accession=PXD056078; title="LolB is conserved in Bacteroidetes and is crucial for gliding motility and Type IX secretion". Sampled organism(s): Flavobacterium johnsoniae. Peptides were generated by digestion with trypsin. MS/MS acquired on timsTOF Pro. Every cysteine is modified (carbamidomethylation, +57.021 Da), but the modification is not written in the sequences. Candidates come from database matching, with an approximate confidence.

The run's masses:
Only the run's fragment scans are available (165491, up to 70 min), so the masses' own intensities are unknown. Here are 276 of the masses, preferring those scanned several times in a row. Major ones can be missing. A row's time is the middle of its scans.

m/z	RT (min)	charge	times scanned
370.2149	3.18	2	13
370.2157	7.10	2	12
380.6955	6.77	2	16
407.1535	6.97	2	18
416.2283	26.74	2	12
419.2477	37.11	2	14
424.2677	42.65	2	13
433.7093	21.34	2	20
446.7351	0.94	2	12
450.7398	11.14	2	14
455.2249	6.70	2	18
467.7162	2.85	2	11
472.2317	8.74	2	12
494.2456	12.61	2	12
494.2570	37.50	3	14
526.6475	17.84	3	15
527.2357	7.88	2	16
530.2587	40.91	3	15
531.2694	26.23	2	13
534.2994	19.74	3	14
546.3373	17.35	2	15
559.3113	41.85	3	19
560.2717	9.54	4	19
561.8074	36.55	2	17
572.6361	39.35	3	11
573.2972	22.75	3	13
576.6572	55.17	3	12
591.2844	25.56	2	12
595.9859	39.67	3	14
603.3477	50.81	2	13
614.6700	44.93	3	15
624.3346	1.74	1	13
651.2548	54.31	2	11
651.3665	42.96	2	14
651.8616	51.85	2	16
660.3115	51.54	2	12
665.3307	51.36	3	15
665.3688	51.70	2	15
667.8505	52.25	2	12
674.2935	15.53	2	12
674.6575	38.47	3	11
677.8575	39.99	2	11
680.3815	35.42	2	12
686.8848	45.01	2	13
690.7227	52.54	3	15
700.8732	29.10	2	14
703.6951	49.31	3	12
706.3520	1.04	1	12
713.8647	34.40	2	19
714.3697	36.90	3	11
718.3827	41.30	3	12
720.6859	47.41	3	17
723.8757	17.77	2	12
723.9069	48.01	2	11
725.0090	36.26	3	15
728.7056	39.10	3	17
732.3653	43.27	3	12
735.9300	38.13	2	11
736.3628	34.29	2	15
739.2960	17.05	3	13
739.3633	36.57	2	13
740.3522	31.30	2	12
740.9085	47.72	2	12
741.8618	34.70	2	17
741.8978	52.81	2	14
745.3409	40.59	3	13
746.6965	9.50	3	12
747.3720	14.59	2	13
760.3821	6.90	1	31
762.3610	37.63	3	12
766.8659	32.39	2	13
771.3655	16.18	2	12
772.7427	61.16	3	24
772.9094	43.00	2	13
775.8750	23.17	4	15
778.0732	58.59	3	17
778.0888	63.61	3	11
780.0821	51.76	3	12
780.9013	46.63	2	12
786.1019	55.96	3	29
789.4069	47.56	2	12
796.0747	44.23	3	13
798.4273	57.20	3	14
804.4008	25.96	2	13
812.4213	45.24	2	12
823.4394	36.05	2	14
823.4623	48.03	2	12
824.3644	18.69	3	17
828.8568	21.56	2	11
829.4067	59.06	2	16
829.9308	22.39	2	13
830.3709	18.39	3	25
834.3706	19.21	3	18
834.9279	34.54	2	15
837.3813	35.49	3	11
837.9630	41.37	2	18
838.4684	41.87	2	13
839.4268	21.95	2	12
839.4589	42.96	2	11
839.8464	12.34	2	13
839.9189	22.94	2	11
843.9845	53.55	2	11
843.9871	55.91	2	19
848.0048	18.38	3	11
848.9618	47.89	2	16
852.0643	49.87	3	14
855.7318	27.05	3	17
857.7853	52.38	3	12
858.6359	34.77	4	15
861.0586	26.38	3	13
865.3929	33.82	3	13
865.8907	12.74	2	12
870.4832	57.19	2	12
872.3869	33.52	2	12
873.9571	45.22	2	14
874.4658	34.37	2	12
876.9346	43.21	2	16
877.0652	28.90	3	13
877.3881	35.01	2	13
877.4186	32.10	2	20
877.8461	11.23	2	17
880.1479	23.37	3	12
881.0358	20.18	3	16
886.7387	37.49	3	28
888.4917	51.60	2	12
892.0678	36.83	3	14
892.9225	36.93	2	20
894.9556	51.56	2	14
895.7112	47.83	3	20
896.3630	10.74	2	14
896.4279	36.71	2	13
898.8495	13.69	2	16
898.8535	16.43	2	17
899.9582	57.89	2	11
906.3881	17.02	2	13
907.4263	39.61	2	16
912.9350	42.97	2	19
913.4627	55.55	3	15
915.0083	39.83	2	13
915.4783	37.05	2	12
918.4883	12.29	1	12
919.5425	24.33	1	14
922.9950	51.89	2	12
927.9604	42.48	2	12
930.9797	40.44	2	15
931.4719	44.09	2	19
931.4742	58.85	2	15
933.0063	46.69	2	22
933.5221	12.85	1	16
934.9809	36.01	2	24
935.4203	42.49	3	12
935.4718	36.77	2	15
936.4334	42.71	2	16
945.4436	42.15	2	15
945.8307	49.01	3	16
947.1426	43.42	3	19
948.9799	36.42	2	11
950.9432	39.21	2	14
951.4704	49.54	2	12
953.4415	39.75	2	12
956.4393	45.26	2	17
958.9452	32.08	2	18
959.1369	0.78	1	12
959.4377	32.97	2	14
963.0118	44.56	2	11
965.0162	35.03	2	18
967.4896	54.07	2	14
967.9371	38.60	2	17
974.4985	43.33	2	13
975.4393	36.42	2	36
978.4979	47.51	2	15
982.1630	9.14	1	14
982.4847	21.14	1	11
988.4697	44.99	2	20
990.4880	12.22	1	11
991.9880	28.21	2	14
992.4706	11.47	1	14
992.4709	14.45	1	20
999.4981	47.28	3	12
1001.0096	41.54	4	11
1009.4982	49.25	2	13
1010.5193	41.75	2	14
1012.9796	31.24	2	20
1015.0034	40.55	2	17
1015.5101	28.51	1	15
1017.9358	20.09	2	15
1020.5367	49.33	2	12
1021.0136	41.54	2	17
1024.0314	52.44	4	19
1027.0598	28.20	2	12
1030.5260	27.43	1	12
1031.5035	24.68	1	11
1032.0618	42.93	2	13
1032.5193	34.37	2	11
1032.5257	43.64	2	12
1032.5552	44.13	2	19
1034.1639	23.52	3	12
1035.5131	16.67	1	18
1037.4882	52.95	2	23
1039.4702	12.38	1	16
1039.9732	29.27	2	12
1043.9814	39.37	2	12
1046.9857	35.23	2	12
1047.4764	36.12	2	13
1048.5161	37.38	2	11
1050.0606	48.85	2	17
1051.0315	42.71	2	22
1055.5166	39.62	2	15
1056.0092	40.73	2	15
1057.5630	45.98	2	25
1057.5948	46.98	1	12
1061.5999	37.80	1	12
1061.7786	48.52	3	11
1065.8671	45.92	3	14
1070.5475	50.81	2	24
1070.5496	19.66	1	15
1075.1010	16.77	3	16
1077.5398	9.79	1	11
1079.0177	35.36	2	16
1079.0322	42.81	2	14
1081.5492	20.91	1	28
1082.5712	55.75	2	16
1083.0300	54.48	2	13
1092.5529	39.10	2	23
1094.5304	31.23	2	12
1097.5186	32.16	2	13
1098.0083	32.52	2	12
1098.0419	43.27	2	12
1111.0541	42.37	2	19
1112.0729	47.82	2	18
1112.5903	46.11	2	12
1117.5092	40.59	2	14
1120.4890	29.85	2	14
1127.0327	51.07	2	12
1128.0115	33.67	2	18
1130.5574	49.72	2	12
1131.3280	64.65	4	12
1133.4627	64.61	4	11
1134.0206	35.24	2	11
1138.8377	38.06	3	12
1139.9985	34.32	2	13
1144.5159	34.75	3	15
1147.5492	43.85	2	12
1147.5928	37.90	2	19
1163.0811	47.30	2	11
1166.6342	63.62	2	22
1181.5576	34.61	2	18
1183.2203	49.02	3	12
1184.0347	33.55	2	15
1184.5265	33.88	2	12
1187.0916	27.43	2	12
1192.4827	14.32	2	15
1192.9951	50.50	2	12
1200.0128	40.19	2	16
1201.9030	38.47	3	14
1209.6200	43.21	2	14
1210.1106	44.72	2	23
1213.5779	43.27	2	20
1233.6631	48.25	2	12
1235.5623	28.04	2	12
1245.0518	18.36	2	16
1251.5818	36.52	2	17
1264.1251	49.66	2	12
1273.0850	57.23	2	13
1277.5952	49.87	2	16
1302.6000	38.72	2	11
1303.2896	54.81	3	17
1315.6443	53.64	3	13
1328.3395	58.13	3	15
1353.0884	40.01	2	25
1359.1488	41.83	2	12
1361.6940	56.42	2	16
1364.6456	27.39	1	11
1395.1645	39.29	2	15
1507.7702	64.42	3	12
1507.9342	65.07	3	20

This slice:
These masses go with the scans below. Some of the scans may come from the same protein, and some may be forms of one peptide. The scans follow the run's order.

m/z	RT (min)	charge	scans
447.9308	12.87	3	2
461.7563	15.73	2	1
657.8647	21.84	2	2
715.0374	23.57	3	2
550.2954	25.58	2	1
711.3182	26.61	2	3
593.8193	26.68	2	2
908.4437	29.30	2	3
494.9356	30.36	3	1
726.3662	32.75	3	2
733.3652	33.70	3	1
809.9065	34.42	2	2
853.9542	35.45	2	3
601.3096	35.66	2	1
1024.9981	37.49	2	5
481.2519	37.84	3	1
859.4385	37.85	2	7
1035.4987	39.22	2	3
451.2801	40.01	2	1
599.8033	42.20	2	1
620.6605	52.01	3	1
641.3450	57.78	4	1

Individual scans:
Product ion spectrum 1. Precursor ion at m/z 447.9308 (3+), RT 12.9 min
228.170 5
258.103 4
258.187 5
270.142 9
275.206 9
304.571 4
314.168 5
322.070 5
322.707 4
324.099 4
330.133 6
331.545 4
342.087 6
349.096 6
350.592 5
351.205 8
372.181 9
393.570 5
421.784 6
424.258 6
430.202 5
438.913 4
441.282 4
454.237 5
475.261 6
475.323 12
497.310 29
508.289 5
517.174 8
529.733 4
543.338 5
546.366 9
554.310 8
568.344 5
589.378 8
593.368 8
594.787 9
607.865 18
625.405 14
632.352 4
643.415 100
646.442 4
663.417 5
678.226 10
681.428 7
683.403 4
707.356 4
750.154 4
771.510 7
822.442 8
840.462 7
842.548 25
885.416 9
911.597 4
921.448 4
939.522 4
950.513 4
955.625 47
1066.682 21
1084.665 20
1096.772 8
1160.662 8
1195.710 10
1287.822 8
Fragment matches: {"y2 +KK": 275.206, "y4 +TV": 475.323, "y5 +A": 546.366, "y6 +P": 643.415, "y7 +K": 771.510, "y8 +A": 842.548, "y8 2+": 421.784, "y9 +L": 955.625, "y10 +E": 1084.665, "y6-H2O": 625.405, "y10-H2O": 1066.682, "y11-H2O": 1195.710, "b10-H2O": 950.513, "VK internal": 228.170, "AEE internal": 330.133, "PATVK internal": 497.310}
Ranked matches: {"GAEELAKPATVKK": 0.99}

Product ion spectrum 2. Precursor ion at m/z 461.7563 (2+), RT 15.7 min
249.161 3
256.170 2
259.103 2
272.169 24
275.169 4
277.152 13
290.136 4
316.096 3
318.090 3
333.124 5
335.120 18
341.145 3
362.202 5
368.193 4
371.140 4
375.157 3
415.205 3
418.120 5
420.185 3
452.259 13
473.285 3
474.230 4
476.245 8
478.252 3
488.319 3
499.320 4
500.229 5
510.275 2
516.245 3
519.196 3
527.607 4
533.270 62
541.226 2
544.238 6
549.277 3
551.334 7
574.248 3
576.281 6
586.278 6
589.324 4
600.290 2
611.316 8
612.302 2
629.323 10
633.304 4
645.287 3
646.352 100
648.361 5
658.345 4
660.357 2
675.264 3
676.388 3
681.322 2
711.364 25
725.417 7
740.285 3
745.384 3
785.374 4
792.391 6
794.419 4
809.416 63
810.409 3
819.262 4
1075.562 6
Fragment matches: {"y2 +QK": 275.169, "y3 +S": 362.202, "y4 +N": 476.245, "y5 +G": 533.270, "y6 +I": 646.352, "y7 +Y": 809.416, "b2 +IY": 277.152, "y5-NH3": 516.245, "y6-NH3": 629.323, "y7-NH3": 792.391, "a2": 249.161, "GNS internal": 259.103}
Ranked matches: {"IYIGNSQK": 0.99}

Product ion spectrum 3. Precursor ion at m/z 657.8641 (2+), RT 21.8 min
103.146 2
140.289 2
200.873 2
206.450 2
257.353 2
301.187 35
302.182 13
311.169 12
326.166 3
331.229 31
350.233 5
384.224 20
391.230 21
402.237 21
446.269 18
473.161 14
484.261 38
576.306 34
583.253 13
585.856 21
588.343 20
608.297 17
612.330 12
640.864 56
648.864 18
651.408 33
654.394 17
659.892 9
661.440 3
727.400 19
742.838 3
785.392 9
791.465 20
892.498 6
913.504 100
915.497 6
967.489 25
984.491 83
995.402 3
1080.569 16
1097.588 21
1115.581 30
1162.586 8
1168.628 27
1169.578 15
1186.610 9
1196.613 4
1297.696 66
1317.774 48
Fragment matches: {"y3 +LAK": 331.229, "y4 +D": 446.269, "y6 +AA": 588.343, "y9 +PEV": 913.504, "y11 +TT": 1115.581, "y12 +A": 1186.610, "b3 +KAT": 301.187, "b4 +T": 402.237, "b7 +PEV": 727.400, "b10 +AAD": 984.491, "b11 +L": 1097.588, "b12 +A": 1168.628, "b4-H2O": 384.224, "b10-NH3": 967.489, "b11-NH3": 1080.569, "b12-NH3 2+": 576.306, "prec-H2O 2+": 648.864}
Ranked matches: {"KATTPEVAADLAK": 0.99}

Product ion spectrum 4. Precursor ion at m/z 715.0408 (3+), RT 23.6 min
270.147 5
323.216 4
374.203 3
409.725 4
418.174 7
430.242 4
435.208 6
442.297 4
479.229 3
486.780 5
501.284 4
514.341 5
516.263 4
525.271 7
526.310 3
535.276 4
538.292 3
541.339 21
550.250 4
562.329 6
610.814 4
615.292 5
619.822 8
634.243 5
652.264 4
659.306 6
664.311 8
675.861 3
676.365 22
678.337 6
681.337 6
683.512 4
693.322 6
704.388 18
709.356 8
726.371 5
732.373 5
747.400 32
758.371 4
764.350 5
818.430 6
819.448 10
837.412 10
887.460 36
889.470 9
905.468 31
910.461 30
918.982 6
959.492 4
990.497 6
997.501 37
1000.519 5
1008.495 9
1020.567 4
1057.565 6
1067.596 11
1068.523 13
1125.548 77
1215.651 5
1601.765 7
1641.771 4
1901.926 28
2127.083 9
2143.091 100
Fragment matches: {"y5": 562.329, "y6 +N": 676.365, "y7 +A": 747.400, "y7 2+": 374.203, "y8 +Y": 910.461, "y9 +S": 997.501, "y10 +A": 1068.523, "y11 +G": 1125.548, "y12 2+ +I": 619.822, "y16 2+": 837.412, "y18 +VE": 1901.926, "b5": 541.339, "b6 +Y": 704.388, "b7 +N": 818.430, "b7 2+": 409.725, "b8 +S": 905.468, "b10 2+ +IG": 538.292, "y12-H2O 2+": 610.814, "b8-H2O": 887.460, "b10-H2O": 1057.565, "b12-H2O": 1215.651, "b19-NH3 2+": 990.497, "prec-NH3 3+": 709.356, "prec": 2143.091}
Ranked matches: {"KIVEAYNSIGASYANTDKAK": 0.70, "KVIEAYNSIGASYANTDKAK": 0.30}
Another sequence also explains some of the peaks.

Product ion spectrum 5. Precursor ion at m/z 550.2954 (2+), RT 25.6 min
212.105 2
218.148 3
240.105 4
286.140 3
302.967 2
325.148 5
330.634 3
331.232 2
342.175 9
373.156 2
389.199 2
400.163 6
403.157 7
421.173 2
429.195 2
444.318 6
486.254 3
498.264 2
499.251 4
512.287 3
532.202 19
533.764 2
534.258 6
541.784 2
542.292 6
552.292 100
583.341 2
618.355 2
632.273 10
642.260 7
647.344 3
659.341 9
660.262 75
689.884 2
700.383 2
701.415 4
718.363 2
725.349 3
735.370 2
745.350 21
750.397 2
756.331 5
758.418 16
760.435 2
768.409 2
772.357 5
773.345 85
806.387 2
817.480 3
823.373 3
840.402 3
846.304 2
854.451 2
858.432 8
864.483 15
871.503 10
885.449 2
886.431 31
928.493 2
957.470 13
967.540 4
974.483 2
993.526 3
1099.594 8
Fragment matches: {"y4": 512.287, "y5 +F": 659.341, "y6 +V": 758.418, "y7 +L": 871.503, "b3 +NNL": 342.175, "b7": 840.402, "y8-H2O": 967.540, "b3-NH3": 325.148, "b7-NH3": 823.373, "prec-NH3 2+": 541.784, "prec": 1099.594}
Ranked matches: {"NNLVFHDIK": 0.90}

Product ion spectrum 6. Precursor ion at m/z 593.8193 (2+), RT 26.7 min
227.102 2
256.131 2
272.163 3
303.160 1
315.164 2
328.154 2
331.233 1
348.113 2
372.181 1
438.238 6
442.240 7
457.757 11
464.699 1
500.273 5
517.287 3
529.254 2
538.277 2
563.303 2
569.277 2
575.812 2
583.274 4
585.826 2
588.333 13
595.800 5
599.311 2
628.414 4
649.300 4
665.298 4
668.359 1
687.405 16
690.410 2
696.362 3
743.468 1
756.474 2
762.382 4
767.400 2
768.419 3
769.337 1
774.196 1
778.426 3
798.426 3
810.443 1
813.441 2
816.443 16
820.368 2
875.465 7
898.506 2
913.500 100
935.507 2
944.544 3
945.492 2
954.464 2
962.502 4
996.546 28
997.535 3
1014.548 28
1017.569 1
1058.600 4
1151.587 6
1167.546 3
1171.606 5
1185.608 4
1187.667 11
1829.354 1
Relative to scan 3, this peptide measures about 128.09 Da lighter. Recurring here: scan 3's y3, y6 and y9. Moved by the same mass: that scan's b7 to 599.311 (b6 here).
Fragment matches: {"y3 +LAK": 331.233, "y6 +AAD": 588.333, "y7 +V": 687.405, "y8 +E": 816.443, "y9 +P": 913.500, "y10 +T": 1014.548, "b6": 599.311, "y5-NH3": 500.273, "y8-H2O": 798.426, "y10-H2O": 996.546, "y10-NH3": 997.535, "b3-H2O": 256.131, "PE internal": 227.102, "PEVAAD internal": 583.274}
Ranked matches: {"ATTPEVAADLAK": 0.99}

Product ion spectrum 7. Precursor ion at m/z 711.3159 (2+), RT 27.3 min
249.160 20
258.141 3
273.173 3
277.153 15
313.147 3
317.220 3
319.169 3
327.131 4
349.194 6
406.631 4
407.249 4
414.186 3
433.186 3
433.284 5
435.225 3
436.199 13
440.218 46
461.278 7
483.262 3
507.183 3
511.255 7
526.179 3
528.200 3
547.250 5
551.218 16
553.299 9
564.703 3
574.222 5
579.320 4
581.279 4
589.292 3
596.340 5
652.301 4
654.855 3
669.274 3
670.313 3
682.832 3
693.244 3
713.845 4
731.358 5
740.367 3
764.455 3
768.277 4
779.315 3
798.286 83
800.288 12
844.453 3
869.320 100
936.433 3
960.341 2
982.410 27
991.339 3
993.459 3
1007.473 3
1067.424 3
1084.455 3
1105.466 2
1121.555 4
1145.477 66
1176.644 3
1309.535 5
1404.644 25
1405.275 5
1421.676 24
Fragment matches: {"y3 +TCR": 436.199, "y4 +D": 551.218, "y6 +SC": 798.286, "y7 +A": 869.320, "y8 +L": 982.410, "y9 +Y": 1145.477, "b2 +IY": 277.153, "b3 +Y": 440.218, "b4 +L": 553.299, "y5-H2O": 693.244, "a2": 249.160, "YY internal": 327.131, "YLAS internal": 435.225, "YYLA internal": 511.255}
Ranked matches: {"IYYLASCDTCR": 0.99}

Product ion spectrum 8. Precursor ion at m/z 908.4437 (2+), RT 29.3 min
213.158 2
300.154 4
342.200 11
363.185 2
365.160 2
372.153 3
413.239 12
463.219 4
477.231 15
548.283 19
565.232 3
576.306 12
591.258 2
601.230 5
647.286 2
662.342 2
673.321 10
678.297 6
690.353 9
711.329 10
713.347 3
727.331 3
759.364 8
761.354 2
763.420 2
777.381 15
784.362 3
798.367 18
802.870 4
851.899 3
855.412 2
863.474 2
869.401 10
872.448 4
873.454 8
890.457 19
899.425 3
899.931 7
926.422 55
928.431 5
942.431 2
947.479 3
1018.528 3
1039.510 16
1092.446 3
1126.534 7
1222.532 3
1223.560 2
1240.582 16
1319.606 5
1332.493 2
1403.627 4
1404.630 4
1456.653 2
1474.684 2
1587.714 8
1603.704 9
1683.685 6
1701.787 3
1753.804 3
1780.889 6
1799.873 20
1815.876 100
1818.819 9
Fragment matches: {"y3 +TDK": 363.185, "y4 +N": 477.231, "y6 +YA": 711.329, "y7 +S": 798.367, "y8 +A": 869.401, "y9 +G": 926.422, "y10 +I": 1039.510, "y11 +S": 1126.534, "y12 +N": 1240.582, "y13 +Y": 1403.627, "y14 +A": 1474.684, "y15 +E": 1603.704, "y16 2+ +V": 851.899, "b2 +IV": 213.158, "b3 +E": 342.200, "b4 +A": 413.239, "b5 +Y": 576.306, "b6 +N": 690.353, "b7 +S": 777.381, "b8 +I": 890.457, "b9 +G": 947.479, "b10 +A": 1018.528, "y12-NH3": 1223.560, "y14-H2O": 1456.653, "b6-NH3": 673.321, "b7-H2O": 759.364, "b8-H2O": 872.448, "prec-H2O 2+": 899.425, "prec-NH3 2+": 899.931, "prec": 1815.876, "VEA internal": 300.154, "VEAY internal": 463.219, "y13 13C": 1404.630}
Ranked matches: {"IVEAYNSIGASYANTDK": 0.75, "VIEAYNSIGASYANTDK": 0.25}
Another sequence also explains some of the peaks.

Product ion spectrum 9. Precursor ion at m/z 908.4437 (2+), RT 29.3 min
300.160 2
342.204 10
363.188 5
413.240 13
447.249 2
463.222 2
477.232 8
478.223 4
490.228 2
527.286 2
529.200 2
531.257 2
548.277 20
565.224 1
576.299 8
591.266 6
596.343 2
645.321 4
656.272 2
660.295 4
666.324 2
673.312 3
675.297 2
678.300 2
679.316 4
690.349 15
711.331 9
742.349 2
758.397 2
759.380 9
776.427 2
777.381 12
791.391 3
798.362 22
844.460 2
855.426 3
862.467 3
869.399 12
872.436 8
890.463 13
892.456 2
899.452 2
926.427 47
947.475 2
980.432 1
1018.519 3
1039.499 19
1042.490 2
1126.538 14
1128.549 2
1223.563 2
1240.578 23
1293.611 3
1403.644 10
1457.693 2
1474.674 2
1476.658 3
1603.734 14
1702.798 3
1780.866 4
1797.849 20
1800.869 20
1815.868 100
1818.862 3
Fragment matches: {"y3 +TDK": 363.188, "y4 +N": 477.232, "y5 +A": 548.277, "y6 +Y": 711.331, "y7 +S": 798.362, "y8 +A": 869.399, "y9 +G": 926.427, "y10 +I": 1039.499, "y11 +S": 1126.538, "y12 +N": 1240.578, "y13 +Y": 1403.644, "y14 +A": 1474.674, "y15 +E": 1603.734, "y16 +V": 1702.798, "b3 +IVE": 342.204, "b4 +A": 413.240, "b5 +Y": 576.299, "b6 +N": 690.349, "b7 +S": 777.381, "b8 +I": 890.463, "b9 +G": 947.475, "b10 +A": 1018.519, "y12-NH3": 1223.563, "b6-NH3": 673.312, "b7-H2O": 759.380, "a8": 862.467, "prec-H2O 2+": 899.452, "prec": 1815.868, "VEAY internal": 463.222}
Ranked matches: {"IVEAYNSIGASYANTDK": 0.85, "VIEAYNSIGASYANTDK": 0.15}
Another sequence also explains some of the peaks.

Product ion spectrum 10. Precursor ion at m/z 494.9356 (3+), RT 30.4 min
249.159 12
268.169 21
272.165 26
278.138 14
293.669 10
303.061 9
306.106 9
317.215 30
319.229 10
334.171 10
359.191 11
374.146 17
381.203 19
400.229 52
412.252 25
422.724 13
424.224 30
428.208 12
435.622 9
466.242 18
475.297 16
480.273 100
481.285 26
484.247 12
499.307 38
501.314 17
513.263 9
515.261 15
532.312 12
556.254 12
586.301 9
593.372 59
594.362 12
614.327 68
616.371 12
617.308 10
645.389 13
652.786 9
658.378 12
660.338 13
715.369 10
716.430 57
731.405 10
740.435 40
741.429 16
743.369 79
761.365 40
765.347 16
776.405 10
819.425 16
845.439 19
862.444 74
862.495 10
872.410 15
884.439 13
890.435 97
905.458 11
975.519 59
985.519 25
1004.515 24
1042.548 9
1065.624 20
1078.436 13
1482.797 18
Fragment matches: {"y3 +IGK": 317.215, "y4 +Y": 480.273, "y5 +I": 593.372, "y6 +F": 740.435, "b3 +RKD": 400.229, "b4 +V": 499.307, "b5 +D": 614.327, "b6 +E": 743.369, "b7 +F": 890.435, "y8-NH3 2+": 484.247, "b4-H2O": 481.285, "b7-H2O": 872.410, "b8-H2O": 985.519, "b11-NH3 2+": 660.338, "a6": 715.369, "a7": 862.444, "prec": 1482.797, "FIY internal": 424.224}
Ranked matches: {"RKDVDEFIYIGK": 0.99}

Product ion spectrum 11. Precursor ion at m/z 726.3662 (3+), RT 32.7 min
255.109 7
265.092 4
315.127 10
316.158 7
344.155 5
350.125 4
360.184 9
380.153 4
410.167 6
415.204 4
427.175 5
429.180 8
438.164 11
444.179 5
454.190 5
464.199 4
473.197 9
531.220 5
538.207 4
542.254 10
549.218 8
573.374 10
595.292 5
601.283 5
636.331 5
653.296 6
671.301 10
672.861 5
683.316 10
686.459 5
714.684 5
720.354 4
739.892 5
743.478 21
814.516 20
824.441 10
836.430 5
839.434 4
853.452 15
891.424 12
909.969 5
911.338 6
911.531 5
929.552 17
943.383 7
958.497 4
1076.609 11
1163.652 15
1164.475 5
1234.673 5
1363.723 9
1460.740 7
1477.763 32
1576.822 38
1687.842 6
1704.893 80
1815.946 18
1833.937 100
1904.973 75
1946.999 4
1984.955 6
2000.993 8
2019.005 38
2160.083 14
Fragment matches: {"y5": 573.374, "y6 +I": 686.459, "y7 +G": 743.478, "y8 +A": 814.516, "y9 +D": 929.552, "y10 +F": 1076.609, "y11 +S": 1163.652, "y12 +A": 1234.673, "y14 +DQ": 1477.763, "y15 +V": 1576.822, "y16 2+ +A": 824.441, "y17 +G": 1704.893, "y18 +E": 1833.937, "y19 +A": 1904.973, "y20 +N": 2019.005, "b4": 344.155, "b5 +E": 473.197, "y9-H2O": 911.531, "y13-H2O 2+": 672.861, "y14-NH3": 1460.740, "y17-NH3": 1687.842, "y18-H2O": 1815.946, "y20-H2O": 2000.993, "b3-H2O": 255.109, "prec-H2O 3+": 720.354}
Ranked matches: {"GTNAEGAVDQASFDAGIANIKK": 0.99}

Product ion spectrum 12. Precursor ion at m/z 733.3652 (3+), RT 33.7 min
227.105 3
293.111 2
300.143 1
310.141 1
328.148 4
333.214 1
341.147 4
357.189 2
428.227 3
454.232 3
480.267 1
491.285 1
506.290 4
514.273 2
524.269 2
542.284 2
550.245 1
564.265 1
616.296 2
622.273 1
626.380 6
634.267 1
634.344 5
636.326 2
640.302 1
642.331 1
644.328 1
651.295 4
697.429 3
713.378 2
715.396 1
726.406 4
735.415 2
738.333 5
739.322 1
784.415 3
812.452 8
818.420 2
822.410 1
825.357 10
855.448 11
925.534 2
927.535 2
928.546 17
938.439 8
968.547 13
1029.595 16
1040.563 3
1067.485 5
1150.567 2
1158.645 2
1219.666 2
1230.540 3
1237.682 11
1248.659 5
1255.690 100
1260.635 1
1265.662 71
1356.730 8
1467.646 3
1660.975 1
Fragment matches: {"y5": 564.265, "y6 +S": 651.295, "y7 +S": 738.333, "y8 +S": 825.357, "y9 +L": 938.439, "y10 +E": 1067.485, "y11 +Y": 1230.540, "b4": 514.273, "b5 +Q": 642.331, "b6 +A": 713.378, "b6 2+": 357.189, "b7 +A": 784.415, "b8 +A": 855.448, "b8 2+": 428.227, "b9 +I": 968.547, "b11 +YE": 1260.635, "y6-NH3": 634.267}
Ranked matches: {"KQWAQAAAIYELSSSNSESK": 0.99}
Apparently also in the isolation window: SLPQDIDAPPVVSK, 2+, precursor 733.40. Ions: y3 333.214, y7 697.429, y8 812.452, y9 925.534, y10 1040.563

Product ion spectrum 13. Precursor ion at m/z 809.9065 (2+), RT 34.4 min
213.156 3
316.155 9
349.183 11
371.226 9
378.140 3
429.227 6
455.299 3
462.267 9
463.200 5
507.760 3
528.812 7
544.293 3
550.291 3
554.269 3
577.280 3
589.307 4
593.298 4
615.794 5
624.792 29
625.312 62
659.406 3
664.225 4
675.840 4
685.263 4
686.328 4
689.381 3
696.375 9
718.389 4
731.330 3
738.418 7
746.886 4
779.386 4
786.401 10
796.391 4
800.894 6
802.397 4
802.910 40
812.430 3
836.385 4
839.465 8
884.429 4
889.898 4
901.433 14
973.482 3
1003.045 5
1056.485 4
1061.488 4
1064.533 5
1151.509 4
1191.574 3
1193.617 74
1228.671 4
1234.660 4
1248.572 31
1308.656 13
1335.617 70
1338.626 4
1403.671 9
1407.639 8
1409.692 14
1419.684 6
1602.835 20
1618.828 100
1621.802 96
Fragment matches: {"y6": 786.401, "y7 +D": 901.433, "y9 +SY": 1151.509, "y10 +P": 1248.572, "y10 2+": 624.792, "y11 +S": 1335.617, "b2 +LV": 213.156, "b4 +AS": 371.226, "b7 +PSY": 718.389, "y10-H2O 2+": 615.794, "prec-H2O 2+": 800.894}
Ranked matches: {"LVASPSYDEAYLYK": 0.45, "anything else": 0.55}

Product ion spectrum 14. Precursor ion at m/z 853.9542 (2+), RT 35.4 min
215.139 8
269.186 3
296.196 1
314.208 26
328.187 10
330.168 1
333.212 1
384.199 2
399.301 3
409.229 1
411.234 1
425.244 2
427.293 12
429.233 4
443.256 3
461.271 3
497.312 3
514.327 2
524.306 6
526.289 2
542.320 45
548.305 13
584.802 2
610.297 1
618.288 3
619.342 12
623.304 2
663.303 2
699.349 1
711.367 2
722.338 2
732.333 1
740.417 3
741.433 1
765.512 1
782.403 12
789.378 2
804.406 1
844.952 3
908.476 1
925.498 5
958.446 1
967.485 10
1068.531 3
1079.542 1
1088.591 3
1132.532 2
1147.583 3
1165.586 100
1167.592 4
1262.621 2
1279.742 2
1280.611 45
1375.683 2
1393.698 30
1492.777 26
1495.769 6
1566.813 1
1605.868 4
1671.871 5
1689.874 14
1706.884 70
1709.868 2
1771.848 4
Fragment matches: {"y3 +SVK": 333.212, "y4 +Q": 461.271, "y5 +S": 548.305, "y6 +A": 619.342, "y7 +Y": 782.403, "y9 +NA": 967.485, "y10 +T": 1068.531, "y11 +P": 1165.586, "y12 +D": 1280.611, "y13 +L": 1393.698, "y14 +V": 1492.777, "y15 +L": 1605.868, "b2 +TL": 215.139, "b3 +V": 314.208, "b4 +L": 427.293, "b5 +D": 542.320, "b7 +PT": 740.417, "b9 +NA": 925.498, "y4-H2O": 443.256, "y11-H2O": 1147.583, "y13-H2O": 1375.683, "b3-H2O": 296.196, "b5-H2O": 524.306, "b9-NH3": 908.476, "a5": 514.327, "prec-H2O 2+": 844.952, "VLD internal": 328.187, "PTNAYA internal": 618.288}
Ranked matches: {"TLVLDPTNAYASQSVK": 0.99}

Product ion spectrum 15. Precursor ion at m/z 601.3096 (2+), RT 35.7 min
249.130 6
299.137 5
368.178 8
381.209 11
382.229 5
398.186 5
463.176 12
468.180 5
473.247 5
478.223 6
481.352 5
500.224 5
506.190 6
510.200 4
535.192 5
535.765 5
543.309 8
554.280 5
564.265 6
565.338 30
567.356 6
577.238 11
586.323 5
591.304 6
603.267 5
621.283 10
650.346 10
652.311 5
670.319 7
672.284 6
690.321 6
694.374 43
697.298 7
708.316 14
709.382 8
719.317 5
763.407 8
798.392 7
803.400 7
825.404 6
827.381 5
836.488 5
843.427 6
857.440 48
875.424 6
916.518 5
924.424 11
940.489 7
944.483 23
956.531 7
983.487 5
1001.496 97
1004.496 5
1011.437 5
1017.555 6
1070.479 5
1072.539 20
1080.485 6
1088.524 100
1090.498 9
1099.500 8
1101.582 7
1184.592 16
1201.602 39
Fragment matches: {"y3 +FSK": 381.209, "y5 +AL": 565.338, "y6 +E": 694.374, "y7 +Y": 857.440, "y8 +S": 944.483, "y9 +G": 1001.496, "y10 +S": 1088.524, "b7": 708.316, "y9-H2O": 983.487, "y10-H2O 2+": 535.765, "b7-H2O": 690.321, "b8-H2O": 803.400, "prec": 1201.602}
Ranked matches: {"LSGSYEALFSK": 0.99}

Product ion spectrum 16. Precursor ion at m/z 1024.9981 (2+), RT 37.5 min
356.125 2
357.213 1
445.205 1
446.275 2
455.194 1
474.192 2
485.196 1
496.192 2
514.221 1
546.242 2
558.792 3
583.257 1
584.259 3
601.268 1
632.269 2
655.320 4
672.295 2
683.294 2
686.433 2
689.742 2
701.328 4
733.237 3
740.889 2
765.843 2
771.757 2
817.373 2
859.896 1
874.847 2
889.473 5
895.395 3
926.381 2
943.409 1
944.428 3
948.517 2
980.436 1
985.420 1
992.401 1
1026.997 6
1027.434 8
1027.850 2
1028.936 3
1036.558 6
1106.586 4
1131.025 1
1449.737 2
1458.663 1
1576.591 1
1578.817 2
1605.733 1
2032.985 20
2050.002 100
Against scan 11, the neutral mass is about 128.10 Da lighter. Shifted by that mass: that scan's y8 to 686.433 (y7 here), y10 to 948.517 (y9 here), y12 to 1106.586 (y11 here).
Fragment matches: {"y7": 686.433, "y9 +FD": 948.517, "y11 +AS": 1106.586, "b7": 601.268, "b10 +VDQ": 943.409, "y3-NH3": 357.213, "b5-H2O": 455.194, "b7-H2O": 583.257, "b8-NH3": 683.294, "b10-NH3": 926.381}
Ranked matches: {"GTNAEGAVDQASFDAGIANIK": 0.60, "anything else": 0.40}

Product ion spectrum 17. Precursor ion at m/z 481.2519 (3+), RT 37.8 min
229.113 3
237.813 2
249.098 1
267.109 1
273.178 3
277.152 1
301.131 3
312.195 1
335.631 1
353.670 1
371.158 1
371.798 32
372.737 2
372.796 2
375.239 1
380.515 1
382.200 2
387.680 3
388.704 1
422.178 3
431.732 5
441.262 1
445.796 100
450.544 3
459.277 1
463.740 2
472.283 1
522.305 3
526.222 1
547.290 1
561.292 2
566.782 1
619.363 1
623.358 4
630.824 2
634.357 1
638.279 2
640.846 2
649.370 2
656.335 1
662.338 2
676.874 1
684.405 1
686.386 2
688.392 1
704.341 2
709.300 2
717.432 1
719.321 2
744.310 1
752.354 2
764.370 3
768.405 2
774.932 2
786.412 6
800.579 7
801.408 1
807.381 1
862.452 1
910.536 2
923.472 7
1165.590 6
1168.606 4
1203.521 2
Fragment matches: {"y3 +LSR": 375.239, "y4 +F": 522.305, "y5 +T": 623.358, "y6 +Y": 786.412, "y7 +H": 923.472, "y9 +LE": 1165.590, "b2 +YI": 277.152, "b5 +LEH": 656.335, "y6-H2O": 768.405, "b6-H2O": 801.408}
Ranked matches: {"YILEHYTFLSR": 0.85, "anything else": 0.15}

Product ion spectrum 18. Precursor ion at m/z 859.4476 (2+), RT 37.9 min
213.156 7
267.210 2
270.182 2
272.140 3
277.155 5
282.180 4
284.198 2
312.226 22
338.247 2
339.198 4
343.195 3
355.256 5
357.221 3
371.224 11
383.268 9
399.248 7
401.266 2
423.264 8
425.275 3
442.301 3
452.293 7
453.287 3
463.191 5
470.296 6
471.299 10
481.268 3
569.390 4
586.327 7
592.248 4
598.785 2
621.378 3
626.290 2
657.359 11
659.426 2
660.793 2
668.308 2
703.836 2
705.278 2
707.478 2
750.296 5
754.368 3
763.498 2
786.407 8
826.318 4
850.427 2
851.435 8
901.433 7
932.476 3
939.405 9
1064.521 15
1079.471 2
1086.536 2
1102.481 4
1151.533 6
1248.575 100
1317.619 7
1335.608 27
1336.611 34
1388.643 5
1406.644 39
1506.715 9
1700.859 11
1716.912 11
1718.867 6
Fragment matches: {"y3 +LYK": 423.264, "y4 +Y": 586.327, "y5 +A": 657.359, "y6 +E": 786.407, "y7 +D": 901.433, "y9 +SY": 1151.533, "y10 +P": 1248.575, "y11 +S": 1335.608, "y11 2+": 668.308, "y12 +A": 1406.644, "y12 2+": 703.836, "b2 +VL": 213.156, "b3 +V": 312.226, "b4 +A": 383.268, "b5 +S": 470.296, "b9": 932.476, "y11-H2O": 1317.619, "y12-H2O": 1388.643, "b5-H2O": 452.293, "a5": 442.301, "prec-H2O 2+": 850.427, "YL internal": 277.155, "LVA internal": 284.198, "y11 13C": 1336.611}
Ranked matches: {"VLVASPSYDEAYLYK": 0.90}

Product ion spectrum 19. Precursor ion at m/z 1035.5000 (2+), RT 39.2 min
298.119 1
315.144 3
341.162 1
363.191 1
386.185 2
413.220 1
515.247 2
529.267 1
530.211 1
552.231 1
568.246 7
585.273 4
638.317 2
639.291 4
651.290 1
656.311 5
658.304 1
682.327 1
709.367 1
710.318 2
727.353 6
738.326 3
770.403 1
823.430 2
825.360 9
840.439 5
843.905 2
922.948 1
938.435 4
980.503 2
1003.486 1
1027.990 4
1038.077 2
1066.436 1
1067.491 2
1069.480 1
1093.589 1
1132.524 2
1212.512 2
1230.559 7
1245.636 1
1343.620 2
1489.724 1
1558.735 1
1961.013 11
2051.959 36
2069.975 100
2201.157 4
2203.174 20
Compared with scan 12, the neutral mass is about 128.09 Da lighter. Shared peaks include scan 12's y6, y7, y8, y9, y10 and y11. Shifted by that mass: scan 12's b4 to 386.185 (b3 here), b7 to 656.311 (b6 here), b8 to 727.353 (b7 here), b9 to 840.439 (b8 here), b11 to 1132.524 (b10 here).
Fragment matches: {"y3 +ESK": 363.191, "y6 +SNS": 651.290, "y7 +S": 738.326, "y8 +S": 825.360, "y9 +L": 938.435, "y10 +E": 1067.491, "y11 +Y": 1230.559, "y12 +I": 1343.620, "b2 +QW": 315.144, "b3 +A": 386.185, "b5 +QA": 585.273, "b6 +A": 656.311, "b7 +A": 727.353, "b8 +I": 840.439, "b9 +Y": 1003.486, "b10 +E": 1132.524, "b11 +L": 1245.636, "b2-NH3": 298.119, "b5-NH3": 568.246, "b6-H2O": 638.317, "b6-NH3": 639.291, "b7-NH3": 710.318, "b14-NH3": 1489.724, "prec": 2069.975}
Ranked matches: {"QWAQAAAIYELSSSNSESK": 0.99}

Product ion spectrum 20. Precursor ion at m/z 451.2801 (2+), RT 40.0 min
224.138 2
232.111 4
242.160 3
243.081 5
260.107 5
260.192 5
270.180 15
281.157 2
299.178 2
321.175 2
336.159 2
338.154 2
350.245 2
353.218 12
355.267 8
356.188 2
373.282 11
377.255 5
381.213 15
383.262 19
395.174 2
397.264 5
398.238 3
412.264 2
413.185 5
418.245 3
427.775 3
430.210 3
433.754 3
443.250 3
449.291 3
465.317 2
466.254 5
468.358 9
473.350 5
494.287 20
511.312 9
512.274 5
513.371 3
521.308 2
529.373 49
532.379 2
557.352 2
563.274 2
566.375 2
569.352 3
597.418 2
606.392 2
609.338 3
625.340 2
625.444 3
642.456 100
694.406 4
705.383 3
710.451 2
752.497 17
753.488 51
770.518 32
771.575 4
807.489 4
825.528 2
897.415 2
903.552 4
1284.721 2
Fragment matches: {"y3 +LLK": 373.282, "y5 +GV": 529.373, "y6 +L": 642.456, "y7 +Q": 770.518, "b2 +MQ": 260.107, "b4 +LG": 430.210, "y7-NH3": 753.488, "b2-NH3": 243.081, "b4-NH3": 413.185, "b6-NH3": 625.340, "a2": 232.111, "LGV internal": 270.180, "QLGV internal": 398.238}
Ranked matches: {"MQLGVLLK": 0.99}

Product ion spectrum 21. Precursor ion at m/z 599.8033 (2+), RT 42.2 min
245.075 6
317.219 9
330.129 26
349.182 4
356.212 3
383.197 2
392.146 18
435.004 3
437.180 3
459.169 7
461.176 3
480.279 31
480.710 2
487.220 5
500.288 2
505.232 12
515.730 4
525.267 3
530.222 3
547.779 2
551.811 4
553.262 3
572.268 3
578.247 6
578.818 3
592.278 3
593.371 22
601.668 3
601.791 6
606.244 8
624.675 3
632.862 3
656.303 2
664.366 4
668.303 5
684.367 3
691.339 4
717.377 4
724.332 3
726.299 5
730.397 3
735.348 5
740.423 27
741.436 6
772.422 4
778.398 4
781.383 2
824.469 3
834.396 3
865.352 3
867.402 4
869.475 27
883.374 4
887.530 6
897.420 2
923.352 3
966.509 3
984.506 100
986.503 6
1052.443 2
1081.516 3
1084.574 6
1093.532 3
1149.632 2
Against scan 10, the neutral mass is about 284.19 Da lighter. Shared peaks include that scan's y3, y4, y5 and y6. Moved by the same mass: scan 10's b5 to 330.129 (b3 here), b6 to 459.169 (b4 here), b7 to 606.244 (b5 here).
Fragment matches: {"y3 +IGK": 317.219, "y4 +Y": 480.279, "y5 +I": 593.371, "y6 +F": 740.423, "y7 +E": 869.475, "y8 +D": 984.506, "b3 +DVD": 330.129, "b4 +E": 459.169, "b5 +F": 606.244, "y8-H2O": 966.509, "a5": 578.247, "DE internal": 245.075, "DEF internal": 392.146, "DEFI internal": 505.232, "EFIY internal": 553.262}
Ranked matches: {"DVDEFIYIGK": 0.99}

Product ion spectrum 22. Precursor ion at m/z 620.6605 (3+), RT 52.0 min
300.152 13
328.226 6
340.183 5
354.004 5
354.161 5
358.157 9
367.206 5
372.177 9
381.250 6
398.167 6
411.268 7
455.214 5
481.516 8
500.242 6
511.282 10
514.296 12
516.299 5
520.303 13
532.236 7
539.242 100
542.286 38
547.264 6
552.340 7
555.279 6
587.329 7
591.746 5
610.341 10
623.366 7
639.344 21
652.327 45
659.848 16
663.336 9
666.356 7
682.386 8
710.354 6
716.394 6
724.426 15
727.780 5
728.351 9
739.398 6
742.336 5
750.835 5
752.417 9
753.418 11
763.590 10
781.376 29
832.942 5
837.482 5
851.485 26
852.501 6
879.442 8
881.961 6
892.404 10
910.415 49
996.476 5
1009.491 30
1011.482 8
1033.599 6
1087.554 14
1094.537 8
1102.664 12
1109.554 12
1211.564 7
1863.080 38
Fragment matches: {"y5": 539.242, "y6 +L": 652.327, "y7 +E": 781.376, "y8 +E": 910.415, "y9 +V": 1009.491, "y12 2+ +PLV": 659.848, "b3 +AVE": 300.152, "b5 +LE": 542.286, "b6 +P": 639.344, "b7 +L": 752.417, "b8 +V": 851.485, "y8-H2O": 892.404, "a7": 724.426, "ELE internal": 372.177}
Ranked matches: {"AVELEPLVVEELGDYGK": 0.99}

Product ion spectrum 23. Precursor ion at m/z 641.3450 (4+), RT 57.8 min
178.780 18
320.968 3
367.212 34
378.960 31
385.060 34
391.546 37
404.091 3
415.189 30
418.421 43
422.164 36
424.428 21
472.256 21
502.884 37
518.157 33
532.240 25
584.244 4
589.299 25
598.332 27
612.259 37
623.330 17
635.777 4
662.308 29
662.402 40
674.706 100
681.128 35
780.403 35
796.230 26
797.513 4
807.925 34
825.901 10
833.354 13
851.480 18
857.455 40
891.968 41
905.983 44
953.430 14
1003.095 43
Fragment matches: {"y16 2+": 905.983, "b8": 851.480}
Ranked matches: {"AVELEPLVVEELGDYGKELFGKK": 0.35, "anything else": 0.65}

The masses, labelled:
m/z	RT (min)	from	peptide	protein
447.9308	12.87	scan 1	GAEELAKPATVKK	TPR repeat-containing protein (A5FMN9)
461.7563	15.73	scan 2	IYIGNSQK	Arsenate reductase (A0A1M6P344)
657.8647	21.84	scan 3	KATTPEVAADLAK	TPR repeat-containing protein (A5FMN9)
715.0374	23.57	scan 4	KIVEAYNSIGASYANTDKAK (uncertain)	TPR repeat-containing protein (A5FMN9), if the peptide is right
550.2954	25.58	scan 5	NNLVFHDIK	Arsenate reductase (A0A1M6P344)
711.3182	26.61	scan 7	IYYLASCDTCR	Arsenate reductase (A0A1M6P344)
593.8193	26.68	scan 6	ATTPEVAADLAK	TPR repeat-containing protein (A5FMN9)
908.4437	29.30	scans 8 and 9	IVEAYNSIGASYANTDK	TPR repeat-containing protein (A5FMN9)
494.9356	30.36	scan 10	RKDVDEFIYIGK	TPR repeat-containing protein (A5FMN9)
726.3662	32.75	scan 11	GTNAEGAVDQASFDAGIANIKK	TPR repeat-containing protein (A5FMN9)
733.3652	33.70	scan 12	KQWAQAAAIYELSSSNSESK	TPR repeat-containing protein (A5FMN9)
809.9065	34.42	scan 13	LVASPSYDEAYLYK (only a guess)	TPR repeat-containing protein (A5FMN9), if the peptide is right
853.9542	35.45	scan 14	TLVLDPTNAYASQSVK	TPR repeat-containing protein (A5FMN9)
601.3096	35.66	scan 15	LSGSYEALFSK	Arsenate reductase (A0A1M6P344)
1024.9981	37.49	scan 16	GTNAEGAVDQASFDAGIANIK (uncertain)	TPR repeat-containing protein (A5FMN9), if the peptide is right
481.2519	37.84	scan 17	YILEHYTFLSR	Arsenate reductase (A0A1M6P344)
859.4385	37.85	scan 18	VLVASPSYDEAYLYK	TPR repeat-containing protein (A5FMN9)
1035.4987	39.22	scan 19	QWAQAAAIYELSSSNSESK	TPR repeat-containing protein (A5FMN9)
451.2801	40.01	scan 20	MQLGVLLK	TPR repeat-containing protein (A5FMN9)
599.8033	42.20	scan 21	DVDEFIYIGK	TPR repeat-containing protein (A5FMN9)
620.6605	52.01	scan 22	AVELEPLVVEELGDYGK	TPR repeat-containing protein (A5FMN9)
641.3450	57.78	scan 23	AVELEPLVVEELGDYGKELFGKK (only a guess)	TPR repeat-containing protein (A5FMN9), if the peptide is right

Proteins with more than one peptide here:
- Scans 1, 3, 6, 9, 10, 11, 12, 14, 18, 19, 20, 21 and 22: 13 peptides of TPR repeat-containing protein (Fjoh_0488, A5FMN9). These scans cover residues 119-130, 196-203, 353-391, 397-416, 437-449, 457-471, 499-528 and 538-553 of its 556 residues. Scans 4, 8, 13, 16 and 23 may belong here too.
- Scans 2, 5, 7, 15 and 17: 5 peptides of Arsenate reductase (SAMN05444388_10974, A0A1M6P344). These scans cover residues 4-14, 23-31, 46-56, 79-89 and 98-105 of its 115 residues.